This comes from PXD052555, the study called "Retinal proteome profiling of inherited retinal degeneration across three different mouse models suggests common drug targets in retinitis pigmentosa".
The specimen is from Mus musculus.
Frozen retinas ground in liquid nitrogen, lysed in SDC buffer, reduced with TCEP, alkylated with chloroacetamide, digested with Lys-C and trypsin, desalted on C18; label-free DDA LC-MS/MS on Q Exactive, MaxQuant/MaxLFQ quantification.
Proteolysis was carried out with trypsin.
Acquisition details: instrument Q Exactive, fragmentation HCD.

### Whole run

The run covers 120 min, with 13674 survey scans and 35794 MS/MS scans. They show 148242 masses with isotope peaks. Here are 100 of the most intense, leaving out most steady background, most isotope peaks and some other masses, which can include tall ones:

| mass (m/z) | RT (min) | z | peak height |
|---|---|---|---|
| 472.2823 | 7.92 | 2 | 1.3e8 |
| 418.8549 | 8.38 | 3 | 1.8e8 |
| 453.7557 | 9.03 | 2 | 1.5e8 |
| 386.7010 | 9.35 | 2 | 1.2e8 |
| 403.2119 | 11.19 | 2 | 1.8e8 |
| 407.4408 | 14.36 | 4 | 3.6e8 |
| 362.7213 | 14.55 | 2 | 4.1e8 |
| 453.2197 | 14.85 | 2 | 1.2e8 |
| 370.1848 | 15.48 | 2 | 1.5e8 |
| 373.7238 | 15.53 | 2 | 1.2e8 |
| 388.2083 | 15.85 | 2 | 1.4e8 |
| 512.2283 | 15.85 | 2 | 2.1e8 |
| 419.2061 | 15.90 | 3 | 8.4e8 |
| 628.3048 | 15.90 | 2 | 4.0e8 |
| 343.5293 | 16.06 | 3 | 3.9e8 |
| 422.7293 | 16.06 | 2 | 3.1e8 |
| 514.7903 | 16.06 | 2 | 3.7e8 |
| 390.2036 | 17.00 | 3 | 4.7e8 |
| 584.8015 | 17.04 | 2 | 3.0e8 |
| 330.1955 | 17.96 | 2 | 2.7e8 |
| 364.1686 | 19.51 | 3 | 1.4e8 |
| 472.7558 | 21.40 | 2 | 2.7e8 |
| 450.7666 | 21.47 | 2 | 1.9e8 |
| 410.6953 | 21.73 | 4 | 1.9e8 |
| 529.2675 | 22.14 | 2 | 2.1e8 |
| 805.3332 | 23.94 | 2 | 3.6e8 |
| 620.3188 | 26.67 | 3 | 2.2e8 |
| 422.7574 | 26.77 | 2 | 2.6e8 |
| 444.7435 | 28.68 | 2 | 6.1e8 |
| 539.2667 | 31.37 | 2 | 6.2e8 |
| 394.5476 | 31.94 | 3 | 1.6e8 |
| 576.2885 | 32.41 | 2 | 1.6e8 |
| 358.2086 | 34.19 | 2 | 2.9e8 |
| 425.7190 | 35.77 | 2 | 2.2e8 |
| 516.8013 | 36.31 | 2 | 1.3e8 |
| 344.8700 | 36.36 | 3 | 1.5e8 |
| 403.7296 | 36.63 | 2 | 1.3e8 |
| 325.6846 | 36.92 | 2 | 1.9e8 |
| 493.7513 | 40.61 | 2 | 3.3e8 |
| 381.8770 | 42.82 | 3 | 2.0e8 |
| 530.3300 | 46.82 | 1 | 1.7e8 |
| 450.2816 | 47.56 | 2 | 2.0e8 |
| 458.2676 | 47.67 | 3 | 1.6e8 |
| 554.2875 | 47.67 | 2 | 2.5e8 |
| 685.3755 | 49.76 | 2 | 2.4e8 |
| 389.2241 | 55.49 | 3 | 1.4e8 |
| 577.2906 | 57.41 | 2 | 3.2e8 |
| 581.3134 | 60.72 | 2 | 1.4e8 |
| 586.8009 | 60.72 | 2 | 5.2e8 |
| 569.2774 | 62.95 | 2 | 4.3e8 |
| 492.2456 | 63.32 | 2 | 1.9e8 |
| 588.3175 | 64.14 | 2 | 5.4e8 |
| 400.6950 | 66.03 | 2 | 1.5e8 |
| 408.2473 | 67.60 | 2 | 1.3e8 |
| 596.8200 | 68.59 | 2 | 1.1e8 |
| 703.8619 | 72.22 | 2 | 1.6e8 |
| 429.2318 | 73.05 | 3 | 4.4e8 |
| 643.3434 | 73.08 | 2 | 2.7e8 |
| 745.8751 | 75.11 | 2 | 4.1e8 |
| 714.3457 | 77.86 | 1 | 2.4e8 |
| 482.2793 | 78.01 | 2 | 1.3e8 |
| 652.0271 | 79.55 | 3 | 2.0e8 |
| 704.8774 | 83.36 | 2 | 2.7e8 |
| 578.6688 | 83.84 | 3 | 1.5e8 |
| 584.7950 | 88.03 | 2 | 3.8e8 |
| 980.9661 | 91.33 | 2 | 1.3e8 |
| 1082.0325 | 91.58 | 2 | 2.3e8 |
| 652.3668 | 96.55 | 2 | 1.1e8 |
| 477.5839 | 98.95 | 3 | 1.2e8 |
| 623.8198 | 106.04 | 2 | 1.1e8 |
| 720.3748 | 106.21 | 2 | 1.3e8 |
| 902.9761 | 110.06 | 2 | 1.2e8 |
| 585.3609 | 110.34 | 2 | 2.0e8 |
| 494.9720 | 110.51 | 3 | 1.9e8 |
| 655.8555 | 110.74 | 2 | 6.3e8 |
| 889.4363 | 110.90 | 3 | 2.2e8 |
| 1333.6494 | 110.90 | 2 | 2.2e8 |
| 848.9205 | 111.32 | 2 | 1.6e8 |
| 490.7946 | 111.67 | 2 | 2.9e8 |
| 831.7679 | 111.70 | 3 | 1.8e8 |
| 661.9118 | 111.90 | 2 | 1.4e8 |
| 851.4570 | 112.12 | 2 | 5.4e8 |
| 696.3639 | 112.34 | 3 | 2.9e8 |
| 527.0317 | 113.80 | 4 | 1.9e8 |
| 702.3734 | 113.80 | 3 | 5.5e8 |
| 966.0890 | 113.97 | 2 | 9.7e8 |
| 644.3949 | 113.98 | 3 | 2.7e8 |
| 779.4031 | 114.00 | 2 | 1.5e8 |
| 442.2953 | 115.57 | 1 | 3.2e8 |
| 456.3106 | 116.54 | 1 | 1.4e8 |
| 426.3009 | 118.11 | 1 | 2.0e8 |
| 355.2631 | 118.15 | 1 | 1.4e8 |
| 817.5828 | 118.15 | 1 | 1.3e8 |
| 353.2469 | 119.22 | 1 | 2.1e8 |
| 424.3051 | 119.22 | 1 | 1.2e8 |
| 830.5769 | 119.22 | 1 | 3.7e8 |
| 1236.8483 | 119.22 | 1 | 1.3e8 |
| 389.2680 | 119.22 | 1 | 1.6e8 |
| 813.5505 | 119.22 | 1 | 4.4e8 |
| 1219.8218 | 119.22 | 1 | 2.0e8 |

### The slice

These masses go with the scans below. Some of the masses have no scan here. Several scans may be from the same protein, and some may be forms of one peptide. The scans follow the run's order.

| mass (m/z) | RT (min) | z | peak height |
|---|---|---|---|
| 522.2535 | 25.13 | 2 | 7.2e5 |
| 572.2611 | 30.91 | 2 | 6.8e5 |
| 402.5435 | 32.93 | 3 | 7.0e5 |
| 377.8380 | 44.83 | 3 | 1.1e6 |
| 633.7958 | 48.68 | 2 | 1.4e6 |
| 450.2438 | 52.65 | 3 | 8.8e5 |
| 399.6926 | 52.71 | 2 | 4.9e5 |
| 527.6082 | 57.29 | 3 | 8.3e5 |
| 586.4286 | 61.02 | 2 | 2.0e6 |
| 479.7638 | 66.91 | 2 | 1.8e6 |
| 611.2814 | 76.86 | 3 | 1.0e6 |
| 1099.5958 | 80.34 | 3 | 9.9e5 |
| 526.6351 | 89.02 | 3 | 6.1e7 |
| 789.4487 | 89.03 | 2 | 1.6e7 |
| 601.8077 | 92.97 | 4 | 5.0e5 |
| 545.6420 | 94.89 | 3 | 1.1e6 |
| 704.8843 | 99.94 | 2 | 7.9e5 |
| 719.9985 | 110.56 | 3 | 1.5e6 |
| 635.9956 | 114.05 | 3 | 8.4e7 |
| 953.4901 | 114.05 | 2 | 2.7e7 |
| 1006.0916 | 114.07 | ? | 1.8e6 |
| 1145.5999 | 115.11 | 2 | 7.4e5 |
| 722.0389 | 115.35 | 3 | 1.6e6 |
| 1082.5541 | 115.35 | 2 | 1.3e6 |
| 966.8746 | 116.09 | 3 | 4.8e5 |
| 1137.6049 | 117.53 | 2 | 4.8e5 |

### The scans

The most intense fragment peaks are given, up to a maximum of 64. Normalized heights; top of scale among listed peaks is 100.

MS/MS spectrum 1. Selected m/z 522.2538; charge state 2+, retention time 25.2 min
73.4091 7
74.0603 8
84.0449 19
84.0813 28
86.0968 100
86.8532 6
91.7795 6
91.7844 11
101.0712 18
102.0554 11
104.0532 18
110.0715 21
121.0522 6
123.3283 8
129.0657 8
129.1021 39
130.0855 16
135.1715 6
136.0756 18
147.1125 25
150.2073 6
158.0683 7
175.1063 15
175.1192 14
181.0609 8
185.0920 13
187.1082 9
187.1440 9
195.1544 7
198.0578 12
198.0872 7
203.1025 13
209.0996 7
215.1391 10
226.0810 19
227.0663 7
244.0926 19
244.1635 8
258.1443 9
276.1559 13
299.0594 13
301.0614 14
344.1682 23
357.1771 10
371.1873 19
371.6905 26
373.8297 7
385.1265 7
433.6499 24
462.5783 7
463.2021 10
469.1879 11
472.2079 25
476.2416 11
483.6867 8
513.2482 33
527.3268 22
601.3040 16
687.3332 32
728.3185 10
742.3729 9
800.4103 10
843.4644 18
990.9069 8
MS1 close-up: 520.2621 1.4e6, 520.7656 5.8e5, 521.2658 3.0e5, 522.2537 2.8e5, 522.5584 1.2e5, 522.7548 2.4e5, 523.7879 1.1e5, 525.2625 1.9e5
Candidates, best first:
1. QDLPNAEEK [98%]
Protein: Heat shock protein 105 kDa (Hsph1, Q61699)
Fragment matches: 147.1125 y1, 276.1559 y2, 476.2416 y4, 687.3332 y6, 344.1682 y6(2+), 800.4103 y7, 244.0926 b2, 357.1771 b3, 129.1021 y1-H2O, 130.0855 y1-NH3, 258.1443 y2-H2O, 226.0810 b2-H2O, 227.0663 b2-NH3, 101.0712 a1, 513.2482 precursor-H2O(2+), 84.0449 imm E-H2O, 84.0813 imm K-NH3, 86.0968 imm L/I, 102.0554 imm E

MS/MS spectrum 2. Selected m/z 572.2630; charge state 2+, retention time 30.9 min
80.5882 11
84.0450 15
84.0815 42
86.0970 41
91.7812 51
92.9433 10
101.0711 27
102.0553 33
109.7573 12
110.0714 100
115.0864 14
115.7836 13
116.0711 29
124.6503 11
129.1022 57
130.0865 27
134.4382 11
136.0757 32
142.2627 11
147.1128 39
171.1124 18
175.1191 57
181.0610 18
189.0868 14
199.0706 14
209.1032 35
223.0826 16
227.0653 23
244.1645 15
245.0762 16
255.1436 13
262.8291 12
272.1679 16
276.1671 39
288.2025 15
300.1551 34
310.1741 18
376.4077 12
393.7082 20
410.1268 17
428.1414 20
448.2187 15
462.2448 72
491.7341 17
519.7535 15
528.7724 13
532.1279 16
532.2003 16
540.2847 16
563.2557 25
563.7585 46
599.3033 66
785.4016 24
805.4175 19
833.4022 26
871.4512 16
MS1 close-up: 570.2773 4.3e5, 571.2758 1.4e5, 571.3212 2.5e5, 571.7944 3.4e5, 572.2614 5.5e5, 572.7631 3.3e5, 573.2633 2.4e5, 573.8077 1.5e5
Candidates, best first:
1. EDNSVHWTR [99%]
Protein: Alpha-2-macroglobulin-P (A2m, Q6GQT1)
Fragment matches: 175.1191 y1, 276.1671 y2, 462.2448 y3, 599.3033 y4, 300.1551 y4(2+), 785.4016 y6, 245.0762 b2, 227.0653 b2-H2O, 428.1414 b4-H2O, 102.0553 a1, 563.2557 precursor-H2O(2+), 84.0450 imm E-H2O, 110.0714 imm H

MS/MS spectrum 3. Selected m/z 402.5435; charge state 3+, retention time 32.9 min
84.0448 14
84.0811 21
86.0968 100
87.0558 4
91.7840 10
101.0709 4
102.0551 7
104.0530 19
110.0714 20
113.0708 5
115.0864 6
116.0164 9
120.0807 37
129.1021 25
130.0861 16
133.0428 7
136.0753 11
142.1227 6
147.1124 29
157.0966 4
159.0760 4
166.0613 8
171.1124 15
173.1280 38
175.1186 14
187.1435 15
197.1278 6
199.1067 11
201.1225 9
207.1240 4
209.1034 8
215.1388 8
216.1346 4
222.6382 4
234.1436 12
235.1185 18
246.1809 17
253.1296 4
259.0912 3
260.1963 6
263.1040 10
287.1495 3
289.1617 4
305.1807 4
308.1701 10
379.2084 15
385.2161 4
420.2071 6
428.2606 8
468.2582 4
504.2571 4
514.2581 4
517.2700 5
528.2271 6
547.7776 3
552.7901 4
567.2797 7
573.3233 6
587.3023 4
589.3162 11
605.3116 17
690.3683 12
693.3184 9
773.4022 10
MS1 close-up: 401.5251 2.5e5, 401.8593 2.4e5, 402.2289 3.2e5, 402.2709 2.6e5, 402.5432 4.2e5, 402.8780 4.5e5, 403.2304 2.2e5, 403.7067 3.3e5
Candidates, best first:
1. TPPHPSVEDVK [99%]
Protein: DmX-like protein 2 (Dmxl2, Q8BPN8)
Fragment matches: 147.1124 y1, 246.1809 y2, 589.3162 y5, 773.4022 y7, 504.2571 y9(2+), 552.7901 y10(2+), 199.1067 b2, 129.1021 y1-H2O, 130.0861 y1-NH3, 171.1124 a2, 84.0448 imm E-H2O, 84.0811 imm K-NH3, 102.0551 imm E, 110.0714 imm H
Further peaks fit a co-eluting peptide: AHVAPC[+57.0215]FDASK/3 at m/z 401.53, with 209.1034 b2, 234.1436 y2, 305.1807 y3, 308.1701 b3, 379.2084 b4, 420.2071 y4, 567.2797 y5

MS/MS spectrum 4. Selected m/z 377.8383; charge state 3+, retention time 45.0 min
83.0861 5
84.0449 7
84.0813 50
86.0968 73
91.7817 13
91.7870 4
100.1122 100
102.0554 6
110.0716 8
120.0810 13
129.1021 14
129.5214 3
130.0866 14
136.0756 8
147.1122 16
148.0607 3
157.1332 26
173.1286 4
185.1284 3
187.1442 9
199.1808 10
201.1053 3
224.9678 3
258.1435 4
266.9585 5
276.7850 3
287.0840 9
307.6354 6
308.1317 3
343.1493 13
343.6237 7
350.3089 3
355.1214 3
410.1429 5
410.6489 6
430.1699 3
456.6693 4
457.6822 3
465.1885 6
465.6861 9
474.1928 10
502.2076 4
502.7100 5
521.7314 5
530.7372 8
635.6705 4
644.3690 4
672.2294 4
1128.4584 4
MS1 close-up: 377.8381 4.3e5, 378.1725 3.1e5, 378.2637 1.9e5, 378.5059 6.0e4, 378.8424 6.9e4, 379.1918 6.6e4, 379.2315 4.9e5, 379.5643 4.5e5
Candidates, best first: unknown

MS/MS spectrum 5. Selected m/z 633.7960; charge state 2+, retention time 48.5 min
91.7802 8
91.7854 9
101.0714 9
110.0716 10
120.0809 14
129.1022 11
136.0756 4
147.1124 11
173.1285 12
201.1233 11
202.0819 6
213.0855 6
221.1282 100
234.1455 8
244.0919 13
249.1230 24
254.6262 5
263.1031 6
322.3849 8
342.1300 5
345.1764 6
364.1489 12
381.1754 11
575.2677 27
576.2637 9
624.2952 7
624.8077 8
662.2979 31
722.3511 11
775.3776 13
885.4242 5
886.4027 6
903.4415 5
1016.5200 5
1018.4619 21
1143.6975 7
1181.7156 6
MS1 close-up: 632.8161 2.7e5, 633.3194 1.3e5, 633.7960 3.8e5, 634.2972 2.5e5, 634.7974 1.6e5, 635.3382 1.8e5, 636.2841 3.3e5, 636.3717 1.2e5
Candidates, best first:
1. TFDQLSPDESK [99%]
Protein: Reticulocalbin-1 (Rcn1, Q05186)
Fragment matches: 147.1124 y1, 234.1455 y2, 575.2677 y5, 662.2979 y6, 775.3776 y7, 903.4415 y8, 1018.4619 y9, 249.1230 b2, 364.1489 b3, 129.1022 y1-H2O, 345.1764 y3-H2O, 885.4242 y8-H2O, 886.4027 b8-H2O, 221.1282 a2, 173.1285 LS-CO internal, 201.1233 LS internal, 213.0855 PD internal, 244.0919 DQ internal, 263.1031 FD internal, 342.1300 PDE internal, 101.0714 imm Q, 120.0809 imm F

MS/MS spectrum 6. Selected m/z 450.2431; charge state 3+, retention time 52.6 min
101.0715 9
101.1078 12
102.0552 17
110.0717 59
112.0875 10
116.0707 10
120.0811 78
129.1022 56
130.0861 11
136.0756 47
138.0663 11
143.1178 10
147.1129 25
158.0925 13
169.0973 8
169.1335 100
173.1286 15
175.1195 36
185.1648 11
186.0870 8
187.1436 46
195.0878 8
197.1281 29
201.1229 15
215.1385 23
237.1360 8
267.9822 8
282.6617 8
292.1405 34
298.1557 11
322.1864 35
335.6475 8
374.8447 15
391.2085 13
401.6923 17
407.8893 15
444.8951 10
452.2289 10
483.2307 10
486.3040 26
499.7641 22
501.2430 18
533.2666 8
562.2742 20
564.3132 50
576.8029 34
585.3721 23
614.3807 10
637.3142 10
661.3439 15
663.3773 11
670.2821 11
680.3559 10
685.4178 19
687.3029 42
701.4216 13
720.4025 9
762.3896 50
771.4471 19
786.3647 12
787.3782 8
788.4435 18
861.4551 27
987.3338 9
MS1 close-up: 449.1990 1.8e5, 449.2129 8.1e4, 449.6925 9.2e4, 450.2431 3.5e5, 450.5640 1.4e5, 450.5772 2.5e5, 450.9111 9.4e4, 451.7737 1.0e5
Candidates, best first:
1. PVPGHVTVNIC[+57.0215]R [99%]
Protein: Alpha-2-macroglobulin-P (A2m, Q6GQT1)
Fragment matches: 175.1195 y1, 562.2742 y4, 661.3439 y5, 762.3896 y6, 861.4551 y7, 499.7641 y8(2+), 576.8029 y10(2+), 197.1281 b2, 158.0925 y1-NH3, 169.1335 a2, 292.1405 PGH internal, 391.2085 VPGH internal, 110.0717 imm H, 112.0875 imm R-NH3

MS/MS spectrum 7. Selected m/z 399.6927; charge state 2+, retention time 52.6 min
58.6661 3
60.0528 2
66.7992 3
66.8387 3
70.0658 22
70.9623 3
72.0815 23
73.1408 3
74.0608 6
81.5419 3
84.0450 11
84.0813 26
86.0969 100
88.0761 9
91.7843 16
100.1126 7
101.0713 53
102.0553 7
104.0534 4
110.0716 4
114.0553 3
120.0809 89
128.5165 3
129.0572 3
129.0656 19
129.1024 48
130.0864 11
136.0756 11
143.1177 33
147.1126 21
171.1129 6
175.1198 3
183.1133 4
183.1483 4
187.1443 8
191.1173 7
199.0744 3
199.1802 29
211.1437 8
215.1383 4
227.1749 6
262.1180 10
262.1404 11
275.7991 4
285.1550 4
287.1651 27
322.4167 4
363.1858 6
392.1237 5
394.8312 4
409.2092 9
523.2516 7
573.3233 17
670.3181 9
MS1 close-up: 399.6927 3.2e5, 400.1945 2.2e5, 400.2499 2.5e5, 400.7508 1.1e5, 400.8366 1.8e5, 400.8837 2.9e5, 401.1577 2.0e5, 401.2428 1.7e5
Candidates, best first:
1. GAFNFDK [98%]
Protein: Dipeptidyl peptidase 3 (Dpp3, Q99KK7)
Fragment matches: 147.1126 y1, 262.1404 y2, 409.2092 y3, 523.2516 y4, 670.3181 y5, 129.0656 b2, 129.1024 y1-H2O, 130.0864 y1-NH3, 101.0713 a2, 84.0813 imm K-NH3, 120.0809 imm F

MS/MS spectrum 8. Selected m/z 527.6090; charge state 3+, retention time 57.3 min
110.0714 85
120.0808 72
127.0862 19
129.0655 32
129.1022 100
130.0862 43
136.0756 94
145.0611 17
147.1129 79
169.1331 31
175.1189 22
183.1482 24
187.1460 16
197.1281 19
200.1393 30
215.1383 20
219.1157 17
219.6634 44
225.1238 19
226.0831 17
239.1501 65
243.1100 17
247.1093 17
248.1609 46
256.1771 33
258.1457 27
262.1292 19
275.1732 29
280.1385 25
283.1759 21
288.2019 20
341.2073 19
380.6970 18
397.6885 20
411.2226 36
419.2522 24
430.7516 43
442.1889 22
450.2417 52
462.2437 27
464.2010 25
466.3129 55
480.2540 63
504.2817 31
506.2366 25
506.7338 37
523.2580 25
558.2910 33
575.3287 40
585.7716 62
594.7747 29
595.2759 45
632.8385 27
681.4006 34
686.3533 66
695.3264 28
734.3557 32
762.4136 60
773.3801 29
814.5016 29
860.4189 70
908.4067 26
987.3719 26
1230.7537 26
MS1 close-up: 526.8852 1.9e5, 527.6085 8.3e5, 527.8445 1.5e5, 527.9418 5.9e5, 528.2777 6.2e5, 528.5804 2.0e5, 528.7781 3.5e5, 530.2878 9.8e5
Candidates, best first:
1. AAHVTIQSSGAFYTK [99%]
Protein: Alpha-2-macroglobulin-P (A2m, Q6GQT1)
Fragment matches: 147.1129 y1, 248.1609 y2, 411.2226 y3, 558.2910 y4, 686.3533 y6, 773.3801 y7, 860.4189 y8, 280.1385 b3, 480.2540 b5, 129.1022 y1-H2O, 130.0862 y1-NH3, 262.1292 b3-H2O, 462.2437 b5-H2O, 575.3287 b6-H2O, 110.0714 imm H, 120.0808 imm F, 136.0756 imm Y

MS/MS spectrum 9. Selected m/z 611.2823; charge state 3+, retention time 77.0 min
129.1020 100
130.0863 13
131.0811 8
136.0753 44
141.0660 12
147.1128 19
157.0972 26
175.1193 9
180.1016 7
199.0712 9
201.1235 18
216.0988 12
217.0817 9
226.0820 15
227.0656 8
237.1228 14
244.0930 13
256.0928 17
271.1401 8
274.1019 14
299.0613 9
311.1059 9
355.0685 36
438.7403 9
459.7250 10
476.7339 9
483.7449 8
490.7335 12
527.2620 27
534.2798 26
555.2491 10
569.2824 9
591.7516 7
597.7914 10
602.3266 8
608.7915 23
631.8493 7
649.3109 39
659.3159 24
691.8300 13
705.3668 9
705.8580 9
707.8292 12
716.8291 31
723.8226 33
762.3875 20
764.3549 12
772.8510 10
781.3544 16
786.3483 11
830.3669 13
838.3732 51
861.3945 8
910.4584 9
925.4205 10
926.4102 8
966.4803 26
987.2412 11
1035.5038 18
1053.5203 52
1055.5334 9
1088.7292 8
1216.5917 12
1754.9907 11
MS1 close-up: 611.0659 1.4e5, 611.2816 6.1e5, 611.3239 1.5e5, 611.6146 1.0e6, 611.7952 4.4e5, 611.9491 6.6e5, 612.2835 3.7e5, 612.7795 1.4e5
Candidates, best first:
1. GVNEDTYSGFLDC[+57.0215]ARK [99%]
Protein: Mitochondrial glutamate carrier 1 (Slc25a22, Q9D6M3)
Fragment matches: 147.1128 y1, 534.2798 y4, 649.3109 y5, 762.3875 y6, 966.4803 y8, 483.7449 y8(2+), 1053.5203 y9, 527.2620 y9(2+), 1216.5917 y10, 608.7915 y10(2+), 659.3159 y11(2+), 716.8291 y12(2+), 781.3544 y13(2+), 838.3732 y14(2+), 157.0972 b2, 271.1401 b3, 130.0863 y1-NH3, 1035.5038 y9-H2O, 707.8292 y12-H2O(2+), 129.1020 a2, 199.0712 DT-H2O internal, 216.0988 NE-CO internal, 217.0817 DT internal, 226.0820 NE-H2O internal, 244.0930 NE internal, 136.0753 imm Y

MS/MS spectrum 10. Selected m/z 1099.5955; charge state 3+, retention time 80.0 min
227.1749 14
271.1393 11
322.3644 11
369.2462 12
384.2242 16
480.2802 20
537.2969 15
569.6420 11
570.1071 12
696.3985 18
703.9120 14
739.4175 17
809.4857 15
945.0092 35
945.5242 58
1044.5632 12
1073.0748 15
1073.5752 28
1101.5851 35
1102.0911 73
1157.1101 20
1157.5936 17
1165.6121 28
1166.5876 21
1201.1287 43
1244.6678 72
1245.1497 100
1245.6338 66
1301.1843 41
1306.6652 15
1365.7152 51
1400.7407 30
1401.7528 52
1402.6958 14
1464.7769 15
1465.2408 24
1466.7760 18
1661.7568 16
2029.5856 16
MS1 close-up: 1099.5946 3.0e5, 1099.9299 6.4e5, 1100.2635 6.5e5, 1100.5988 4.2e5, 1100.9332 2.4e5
Candidates, best first:
1. ILAAQAQLSAQGGAQPSVEAPAPPRPTATQLTR [90%]
Protein: Mitochondrial glutamate carrier 1 (Slc25a22, Q9D6M3)
Fragment matches: 945.0092 y18(2+), 1044.5632 y20(2+), 1073.0748 y21(2+), 1101.5851 y22(2+), 1165.6121 y23(2+), 1201.1287 y24(2+), 1244.6678 y25(2+), 1301.1843 y26(2+), 1400.7407 y28(2+), 1464.7769 y29(2+), 227.1749 b2, 369.2462 b4, 696.3985 b7, 809.4857 b8, 1157.1101 y23-NH3(2+), 480.2802 b5-NH3, 1245.1497 b26-H2O(2+), 271.1393 AAQ internal, 384.2242 LAAQ internal, 1073.5752 y21(2+) M+1, 1102.0911 y22(2+) M+1

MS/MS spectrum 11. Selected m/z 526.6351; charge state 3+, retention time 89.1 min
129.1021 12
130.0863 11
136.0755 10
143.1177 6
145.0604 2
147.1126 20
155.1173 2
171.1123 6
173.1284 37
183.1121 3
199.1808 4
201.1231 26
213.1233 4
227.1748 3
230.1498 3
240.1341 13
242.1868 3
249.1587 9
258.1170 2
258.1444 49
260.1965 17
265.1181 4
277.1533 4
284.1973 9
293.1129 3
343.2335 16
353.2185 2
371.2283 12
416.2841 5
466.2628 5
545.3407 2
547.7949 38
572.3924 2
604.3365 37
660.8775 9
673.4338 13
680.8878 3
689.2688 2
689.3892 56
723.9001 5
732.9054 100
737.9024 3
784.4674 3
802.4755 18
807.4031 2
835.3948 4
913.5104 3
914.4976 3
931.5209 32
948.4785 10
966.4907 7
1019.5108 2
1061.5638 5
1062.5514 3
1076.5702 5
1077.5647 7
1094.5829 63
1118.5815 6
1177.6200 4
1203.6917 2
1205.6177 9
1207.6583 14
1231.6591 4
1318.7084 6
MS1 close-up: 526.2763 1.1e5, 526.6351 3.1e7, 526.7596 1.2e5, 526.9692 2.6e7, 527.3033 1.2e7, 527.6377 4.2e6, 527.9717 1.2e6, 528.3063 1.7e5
Candidates, best first:
1. ISGLIYEETRGVLK [99%]
Protein: Histone H4 (H4c1, P62806)
Fragment matches: 147.1126 y1, 260.1965 y2, 416.2841 y4, 572.3924 y5, 673.4338 y6, 802.4755 y7, 931.5209 y8, 466.2628 y8(2+), 1094.5829 y9, 547.7949 y9(2+), 1207.6583 y10, 604.3365 y10(2+), 660.8775 y11(2+), 689.3892 y12(2+), 732.9054 y13(2+), 201.1231 b2, 258.1444 b3, 371.2283 b4, 1318.7084 b12, 129.1021 y1-H2O, 130.0863 y1-NH3, 242.1868 y2-H2O, 784.4674 y7-H2O, 913.5104 y8-H2O, 914.4976 y8-NH3, 1076.5702 y9-H2O, 1077.5647 y9-NH3, 723.9001 y13-H2O(2+), 183.1121 b2-H2O, 240.1341 b3-H2O, 353.2185 b4-H2O, 173.1284 a2, 230.1498 a3, 343.2335 a4, 143.1177 GL-CO internal, 145.0604 SG internal, 171.1123 GL internal, 199.1808 LI-CO internal, 227.1748 LI internal, 249.1587 IY-CO internal, 265.1181 YE-CO internal, 277.1533 IY internal, 284.1973 GLI internal, 293.1129 YE internal, 136.0755 imm Y

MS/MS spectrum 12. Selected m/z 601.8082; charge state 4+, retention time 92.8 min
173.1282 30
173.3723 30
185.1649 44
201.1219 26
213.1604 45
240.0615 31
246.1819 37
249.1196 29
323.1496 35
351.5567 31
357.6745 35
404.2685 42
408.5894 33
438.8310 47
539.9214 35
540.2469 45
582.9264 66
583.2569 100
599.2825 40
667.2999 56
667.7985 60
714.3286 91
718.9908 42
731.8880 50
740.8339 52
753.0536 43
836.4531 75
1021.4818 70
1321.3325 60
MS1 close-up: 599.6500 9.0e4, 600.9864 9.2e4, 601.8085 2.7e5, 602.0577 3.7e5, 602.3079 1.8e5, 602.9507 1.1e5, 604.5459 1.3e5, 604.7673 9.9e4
Candidates, best first:
1. FTDRGHFQNTEFHELISVVK [90%]
Protein: Serine hydrolase RBBP9 (Rbbp9, O88851)
Fragment matches: 246.1819 y2, 173.1282 y3(2+), 753.0536 y19(3+), 249.1196 b2, 714.3286 b6, 357.6745 b6(2+), 667.2999 b11(2+), 740.8339 b12(2+), 539.9214 b13(3+), 582.9264 b14(3+), 1021.4818 b17-H2O(2+), 583.2569 b14(3+) M+1, 667.7985 b11(2+) M+1

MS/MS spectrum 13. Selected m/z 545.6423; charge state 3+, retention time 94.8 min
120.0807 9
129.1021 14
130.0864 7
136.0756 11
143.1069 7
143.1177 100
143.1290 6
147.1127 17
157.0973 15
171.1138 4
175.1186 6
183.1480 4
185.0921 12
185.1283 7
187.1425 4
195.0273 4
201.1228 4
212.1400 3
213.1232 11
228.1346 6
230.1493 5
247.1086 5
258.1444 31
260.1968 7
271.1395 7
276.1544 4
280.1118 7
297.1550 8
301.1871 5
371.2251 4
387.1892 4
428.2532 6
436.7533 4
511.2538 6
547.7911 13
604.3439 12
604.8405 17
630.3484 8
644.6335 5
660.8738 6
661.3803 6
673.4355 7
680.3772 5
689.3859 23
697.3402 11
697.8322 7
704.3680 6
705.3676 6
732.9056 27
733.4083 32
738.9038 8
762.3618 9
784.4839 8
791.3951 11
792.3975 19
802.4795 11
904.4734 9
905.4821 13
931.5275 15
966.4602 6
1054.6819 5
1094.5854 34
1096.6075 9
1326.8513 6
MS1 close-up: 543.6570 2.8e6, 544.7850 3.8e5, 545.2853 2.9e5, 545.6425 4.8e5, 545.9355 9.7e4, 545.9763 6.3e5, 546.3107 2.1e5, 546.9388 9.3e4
Compared with scan 11, this peptide measures about 57.02 Da heavier. Recurring here: scan 11's y7, y8, y9, y9(2+), y10(2+), y11(2+), y12(2+) and y13(2+). Moved by the same mass: scan 11's b2 to 258.1444, b4 to 428.2532.
Candidates, best first:
1. [+57.0215]-ISGLIYEETRGVLK [85%]
2. something else [15%]
Protein: Histone H4 (H4c1, P62806)
Fragment matches: 147.1127 y1, 260.1968 y2, 673.4355 y6, 802.4795 y7, 931.5275 y8, 1094.5854 y9, 547.7911 y9(2+), 604.3439 y10(2+), 660.8738 y11(2+), 689.3859 y12(2+), 732.9056 y13(2+), 171.1138 b1, 258.1444 b2, 428.2532 b4, 129.1021 y1-H2O, 130.0864 y1-NH3, 680.3772 y12-H2O(2+), 297.1550 b3-H2O, 143.1177 a1, 230.1493 a2, 157.0973 GV internal, 136.0756 imm Y, 604.8405 y10(2+) M+1, 661.3803 y11(2+) M+1, 733.4083 y13(2+) M+1

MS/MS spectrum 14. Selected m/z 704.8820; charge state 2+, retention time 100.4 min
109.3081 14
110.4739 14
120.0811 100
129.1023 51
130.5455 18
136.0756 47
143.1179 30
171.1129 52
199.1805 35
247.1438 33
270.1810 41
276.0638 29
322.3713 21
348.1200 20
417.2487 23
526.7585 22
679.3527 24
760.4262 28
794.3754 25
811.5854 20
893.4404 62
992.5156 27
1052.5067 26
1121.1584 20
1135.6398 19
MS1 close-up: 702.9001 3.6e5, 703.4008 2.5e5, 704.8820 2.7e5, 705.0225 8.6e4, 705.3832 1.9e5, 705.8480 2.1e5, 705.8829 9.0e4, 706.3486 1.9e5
Candidates, best first:
1. AVVFVVDSAAFQR [99%]
Protein: Signal recognition particle receptor subunit beta (Srprb, P47758)
Fragment matches: 679.3527 y6, 794.3754 y7, 893.4404 y8, 992.5156 y9, 171.1129 b2, 270.1810 b3, 417.2487 b4, 143.1179 a2, 247.1438 VF internal, 120.0811 imm F

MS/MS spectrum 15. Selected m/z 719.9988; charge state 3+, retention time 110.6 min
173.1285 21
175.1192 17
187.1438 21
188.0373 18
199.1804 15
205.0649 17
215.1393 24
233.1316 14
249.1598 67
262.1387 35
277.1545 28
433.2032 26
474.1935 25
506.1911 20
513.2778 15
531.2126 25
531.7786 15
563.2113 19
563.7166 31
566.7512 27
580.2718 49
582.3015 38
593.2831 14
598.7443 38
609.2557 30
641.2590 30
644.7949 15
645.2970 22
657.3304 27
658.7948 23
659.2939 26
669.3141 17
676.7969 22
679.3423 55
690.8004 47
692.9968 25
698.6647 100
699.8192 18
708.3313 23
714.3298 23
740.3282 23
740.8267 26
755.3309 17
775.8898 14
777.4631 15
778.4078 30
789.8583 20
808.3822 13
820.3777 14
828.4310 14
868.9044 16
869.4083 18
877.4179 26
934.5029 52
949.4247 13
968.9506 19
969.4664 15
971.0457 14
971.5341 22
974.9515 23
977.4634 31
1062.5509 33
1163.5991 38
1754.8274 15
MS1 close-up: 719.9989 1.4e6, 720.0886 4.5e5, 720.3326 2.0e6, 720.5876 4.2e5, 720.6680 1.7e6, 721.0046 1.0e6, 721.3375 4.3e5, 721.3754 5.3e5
Candidates, best first:
1. GM[+15.9949]SLNLEPDNVGVVVFGNDK + a calcium ion in place of two protons (+37.947 Da) (site open) [40%]
2. something else [60%]
Protein: ATP synthase F(1) complex subunit alpha, mitochondrial (Atp5f1a, Q03265), if the peptide is right
Fragment matches: 262.1387 y2, 433.2032 y4, 580.2718 y5, 679.3423 y6, 778.4078 y7, 934.5029 y9, 820.3777 y15(2+), 877.4179 y16(2+), 977.4634 y18(2+), 205.0649 b2, 755.3309 y14-NH3(2+), 868.9044 y16-NH3(2+), 968.9506 y18-NH3(2+), 698.6647 precursor-CH4SO(3+), 714.3298 precursor-NH3(3+), 869.4083 y16-NH3(2+) M+1

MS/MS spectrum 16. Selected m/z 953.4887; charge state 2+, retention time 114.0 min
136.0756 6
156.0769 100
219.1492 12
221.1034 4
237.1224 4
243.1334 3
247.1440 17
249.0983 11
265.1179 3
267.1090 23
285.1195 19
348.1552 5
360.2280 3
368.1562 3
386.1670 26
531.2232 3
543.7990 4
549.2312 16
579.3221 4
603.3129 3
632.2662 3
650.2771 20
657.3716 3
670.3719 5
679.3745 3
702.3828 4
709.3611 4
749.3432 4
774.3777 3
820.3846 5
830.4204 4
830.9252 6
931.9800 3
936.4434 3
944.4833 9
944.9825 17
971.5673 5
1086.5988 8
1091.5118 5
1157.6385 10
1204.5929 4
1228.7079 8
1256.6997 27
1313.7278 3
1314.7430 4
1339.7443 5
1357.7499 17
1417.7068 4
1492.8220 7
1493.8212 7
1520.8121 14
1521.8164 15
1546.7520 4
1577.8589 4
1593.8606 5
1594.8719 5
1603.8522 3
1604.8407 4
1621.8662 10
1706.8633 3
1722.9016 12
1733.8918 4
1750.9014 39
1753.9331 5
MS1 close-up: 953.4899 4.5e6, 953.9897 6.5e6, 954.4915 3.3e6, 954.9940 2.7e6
Candidates, best first:
1. VFLENVIRDAVTYTEH [99%]
Protein: Histone H4 (H4c1, P62806)
Fragment matches: 156.0769 y1, 285.1195 y2, 386.1670 y3, 549.2312 y4, 650.2771 y5, 749.3432 y6, 820.3846 y7, 1091.5118 y9, 1204.5929 y10, 1417.7068 y12, 709.3611 y12(2+), 1546.7520 y13, 830.4204 y14(2+), 247.1440 b2, 360.2280 b3, 603.3129 b5, 702.3828 b6, 971.5673 b8, 1086.5988 b9, 543.7990 b9(2+), 1157.6385 b10, 579.3221 b10(2+), 1256.6997 b11, 1357.7499 b12, 679.3745 b12(2+), 1520.8121 b13, 1621.8662 b14, 1750.9014 b15, 267.1090 y2-H2O, 368.1562 y3-H2O, 531.2232 y4-H2O, 632.2662 y5-H2O, 1339.7443 b12-H2O, 670.3719 b12-H2O(2+), 1603.8522 b14-H2O, 1604.8407 b14-NH3, 219.1492 a2, 1228.7079 a11, 1492.8220 a13, 1593.8606 a14, 1722.9016 a15, 944.4833 precursor-H2O(2+), 944.9825 precursor-NH3(2+), 237.1224 TY-CO internal, 243.1334 LE internal, 265.1179 TY internal, 136.0756 imm Y, 830.9252 y14(2+) M+1, 1493.8212 a13 M+1, 1521.8164 b13 M+1, 1594.8719 a14 M+1

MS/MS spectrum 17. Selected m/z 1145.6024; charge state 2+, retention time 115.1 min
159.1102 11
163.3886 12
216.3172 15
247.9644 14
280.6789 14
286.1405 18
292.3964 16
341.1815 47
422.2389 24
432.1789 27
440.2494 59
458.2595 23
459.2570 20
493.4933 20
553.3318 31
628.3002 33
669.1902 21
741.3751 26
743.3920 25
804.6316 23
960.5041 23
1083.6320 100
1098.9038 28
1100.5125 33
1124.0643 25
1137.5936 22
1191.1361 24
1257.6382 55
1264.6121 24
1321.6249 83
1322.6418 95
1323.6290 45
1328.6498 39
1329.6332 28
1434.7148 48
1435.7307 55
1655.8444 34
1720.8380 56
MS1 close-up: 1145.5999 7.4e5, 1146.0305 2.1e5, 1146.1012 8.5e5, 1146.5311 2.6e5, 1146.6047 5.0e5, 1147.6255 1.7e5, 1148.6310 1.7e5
Candidates, best first:
1. ASVTVLGDILGSAM[+15.9949]QNTQDLLK [60%]
2. something else [40%]
Protein: Alpha-2-macroglobulin-P (A2m, Q6GQT1), if the peptide is right
Fragment matches: 1264.6121 y11, 1321.6249 y12, 1434.7148 y13, 458.2595 b5, 743.3920 b8, 1257.6382 y12-CH4SO, 1655.8444 y16-CH4SO, 341.1815 b4-H2O, 440.2494 b5-H2O, 553.3318 b6-H2O, 286.1405 LGD internal

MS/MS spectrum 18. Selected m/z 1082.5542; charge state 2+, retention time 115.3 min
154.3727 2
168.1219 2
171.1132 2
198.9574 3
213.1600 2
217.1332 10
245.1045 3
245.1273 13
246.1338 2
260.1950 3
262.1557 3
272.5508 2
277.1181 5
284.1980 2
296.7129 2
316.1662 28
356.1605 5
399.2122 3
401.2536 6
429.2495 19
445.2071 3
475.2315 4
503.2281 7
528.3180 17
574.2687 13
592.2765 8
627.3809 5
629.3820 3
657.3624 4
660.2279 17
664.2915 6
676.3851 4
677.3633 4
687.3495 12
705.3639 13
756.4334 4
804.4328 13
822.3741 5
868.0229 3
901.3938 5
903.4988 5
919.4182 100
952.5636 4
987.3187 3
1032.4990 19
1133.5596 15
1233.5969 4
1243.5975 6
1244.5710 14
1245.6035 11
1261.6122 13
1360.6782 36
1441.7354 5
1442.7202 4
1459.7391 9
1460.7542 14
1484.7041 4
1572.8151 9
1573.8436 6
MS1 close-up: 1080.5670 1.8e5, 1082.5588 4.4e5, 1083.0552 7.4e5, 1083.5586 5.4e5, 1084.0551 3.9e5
Candidates, best first:
1. EFPFALVVQTLPGTC[+57.0215]EDLK [99%]
Protein: Alpha-2-macroglobulin-P (A2m, Q6GQT1)
Fragment matches: 260.1950 y2, 664.2915 y5, 822.3741 y7, 919.4182 y8, 1032.4990 y9, 1133.5596 y10, 1261.6122 y11, 1360.6782 y12, 1459.7391 y13, 1572.8151 y14, 277.1181 b2, 592.2765 b5, 705.3639 b6, 804.4328 b7, 903.4988 b8, 901.3938 y8-H2O, 1243.5975 y11-H2O, 1244.5710 y11-NH3, 1441.7354 y13-H2O, 1442.7202 y13-NH3, 356.1605 b3-H2O, 503.2281 b4-H2O, 574.2687 b5-H2O, 687.3495 b6-H2O, 677.3633 a6, 213.1600 LV internal, 217.1332 FP-CO internal, 245.1273 FP internal, 284.1980 ALV internal, 316.1662 PFA internal, 429.2495 PFAL internal, 528.3180 PFALV internal, 660.2279 PGTC[+57.0215]ED internal, 1460.7542 y13 M+1

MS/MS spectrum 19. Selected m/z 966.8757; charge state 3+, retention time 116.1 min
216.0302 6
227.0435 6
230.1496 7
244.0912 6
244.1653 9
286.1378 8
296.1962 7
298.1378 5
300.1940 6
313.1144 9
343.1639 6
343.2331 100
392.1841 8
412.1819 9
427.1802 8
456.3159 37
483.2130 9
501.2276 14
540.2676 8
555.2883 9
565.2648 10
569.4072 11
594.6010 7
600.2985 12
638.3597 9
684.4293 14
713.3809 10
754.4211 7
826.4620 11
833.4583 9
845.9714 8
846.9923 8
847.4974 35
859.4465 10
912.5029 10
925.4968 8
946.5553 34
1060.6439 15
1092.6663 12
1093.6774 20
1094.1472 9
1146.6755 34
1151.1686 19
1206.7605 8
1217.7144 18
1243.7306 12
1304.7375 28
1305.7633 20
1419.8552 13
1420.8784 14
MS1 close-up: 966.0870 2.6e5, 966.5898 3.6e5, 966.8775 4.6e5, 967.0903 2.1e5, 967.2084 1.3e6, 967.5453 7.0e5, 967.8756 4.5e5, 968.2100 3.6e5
Candidates, best first:
1. AVDQSVLLTKPEAELSASLVYDLLPVK [99%]
Protein: Alpha-2-macroglobulin-P (A2m, Q6GQT1)
Fragment matches: 343.2331 y3, 456.3159 y4, 569.4072 y5, 684.4293 y6, 847.4974 y7, 946.5553 y8, 1146.6755 y10, 1217.7144 y11, 1304.7375 y12, 286.1378 b3, 501.2276 b5, 600.2985 b6, 713.3809 b7, 826.4620 b8, 483.2130 b5-H2O, 230.1496 TK internal, 244.0912 DQ internal, 298.1378 PEA internal, 427.1802 PEAE internal, 540.2676 PEAEL internal

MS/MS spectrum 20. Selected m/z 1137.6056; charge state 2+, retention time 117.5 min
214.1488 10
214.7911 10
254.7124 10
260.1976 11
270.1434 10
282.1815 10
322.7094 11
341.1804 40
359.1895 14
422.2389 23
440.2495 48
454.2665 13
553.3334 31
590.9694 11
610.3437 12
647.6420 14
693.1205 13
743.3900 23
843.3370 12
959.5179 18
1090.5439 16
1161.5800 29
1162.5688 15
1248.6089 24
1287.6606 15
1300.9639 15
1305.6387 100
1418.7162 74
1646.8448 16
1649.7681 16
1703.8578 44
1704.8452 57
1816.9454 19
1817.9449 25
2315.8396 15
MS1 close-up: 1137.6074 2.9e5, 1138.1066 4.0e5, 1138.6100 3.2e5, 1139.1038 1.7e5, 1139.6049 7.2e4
Candidates, best first:
1. ASVTVLGDILGSAMQNTQDLLK [99%]
Protein: Alpha-2-macroglobulin-P (A2m, Q6GQT1)
Fragment matches: 260.1976 y2, 959.5179 y8, 1090.5439 y9, 1161.5800 y10, 1248.6089 y11, 1305.6387 y12, 1418.7162 y13, 1646.8448 y15, 1703.8578 y16, 1816.9454 y17, 359.1895 b4, 743.3900 b8, 1287.6606 y12-H2O, 341.1804 b4-H2O, 440.2495 b5-H2O, 553.3334 b6-H2O, 610.3437 b7-H2O, 1817.9449 y17 M+1

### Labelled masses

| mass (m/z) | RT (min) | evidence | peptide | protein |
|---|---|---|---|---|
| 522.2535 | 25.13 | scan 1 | QDLPNAEEK | Hsph1 |
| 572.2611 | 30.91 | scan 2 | EDNSVHWTR | A2m |
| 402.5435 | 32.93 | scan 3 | TPPHPSVEDVK | Dmxl2 |
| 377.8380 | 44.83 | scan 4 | not assigned | - |
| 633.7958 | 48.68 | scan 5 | TFDQLSPDESK | Rcn1 |
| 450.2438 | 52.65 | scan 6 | PVPGHVTVNIC[+57.0215]R | A2m |
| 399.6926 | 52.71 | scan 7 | GAFNFDK | Dpp3 |
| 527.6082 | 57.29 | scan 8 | AAHVTIQSSGAFYTK | A2m |
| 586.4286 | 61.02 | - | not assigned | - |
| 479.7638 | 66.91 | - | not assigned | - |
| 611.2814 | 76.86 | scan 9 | GVNEDTYSGFLDC[+57.0215]ARK | Slc25a22 |
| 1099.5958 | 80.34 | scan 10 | ILAAQAQLSAQGGAQPSVEAPAPPRPTATQLTR | Slc25a22 |
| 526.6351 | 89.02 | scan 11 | ISGLIYEETRGVLK | H4c1 |
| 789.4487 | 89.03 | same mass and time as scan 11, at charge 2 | ISGLIYEETRGVLK | H4c1 |
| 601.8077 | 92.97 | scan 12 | FTDRGHFQNTEFHELISVVK | Rbbp9 |
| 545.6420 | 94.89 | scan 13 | [+57.0215]-ISGLIYEETRGVLK | H4c1 |
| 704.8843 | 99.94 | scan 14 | AVVFVVDSAAFQR | Srprb |
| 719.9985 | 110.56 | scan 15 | GM[+15.9949]SLNLEPDNVGVVVFGNDK and a calcium ion in place of two protons (+37.947 Da), position not fixed by the fragments (only a guess) | Atp5f1a, if the peptide is right |
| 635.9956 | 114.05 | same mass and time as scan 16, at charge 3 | VFLENVIRDAVTYTEH | H4c1 |
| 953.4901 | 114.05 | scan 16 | VFLENVIRDAVTYTEH | H4c1 |
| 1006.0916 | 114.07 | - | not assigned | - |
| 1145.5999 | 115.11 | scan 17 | ASVTVLGDILGSAM[+15.9949]QNTQDLLK (uncertain) | A2m, if the peptide is right |
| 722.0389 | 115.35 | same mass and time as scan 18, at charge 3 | EFPFALVVQTLPGTC[+57.0215]EDLK | A2m |
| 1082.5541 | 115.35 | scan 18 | EFPFALVVQTLPGTC[+57.0215]EDLK | A2m |
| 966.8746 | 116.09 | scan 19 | AVDQSVLLTKPEAELSASLVYDLLPVK | A2m |
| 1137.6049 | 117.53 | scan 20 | ASVTVLGDILGSAMQNTQDLLK | A2m |

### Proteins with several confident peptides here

- Scans 2, 6, 8, 18, 19 and 20: 6 peptides of Alpha-2-macroglobulin-P (A2m, Q6GQT1). These scans cover residues 265-276, 605-631, 946-967, 1177-1185, 1275-1289 and 1338-1356 of its 1474 residues. Scan 17 may belong here too.
- Scans 9 and 10: 2 peptides of Mitochondrial glutamate carrier 1 (Slc25a22, Q9D6M3). These scans cover residues 143-175 and 259-274 of its 323 residues.
- Scans 11, 13 and 16: 2 peptides of Histone H4 (H4c1, P62806). These scans cover residues 47-76 of its 103 residues.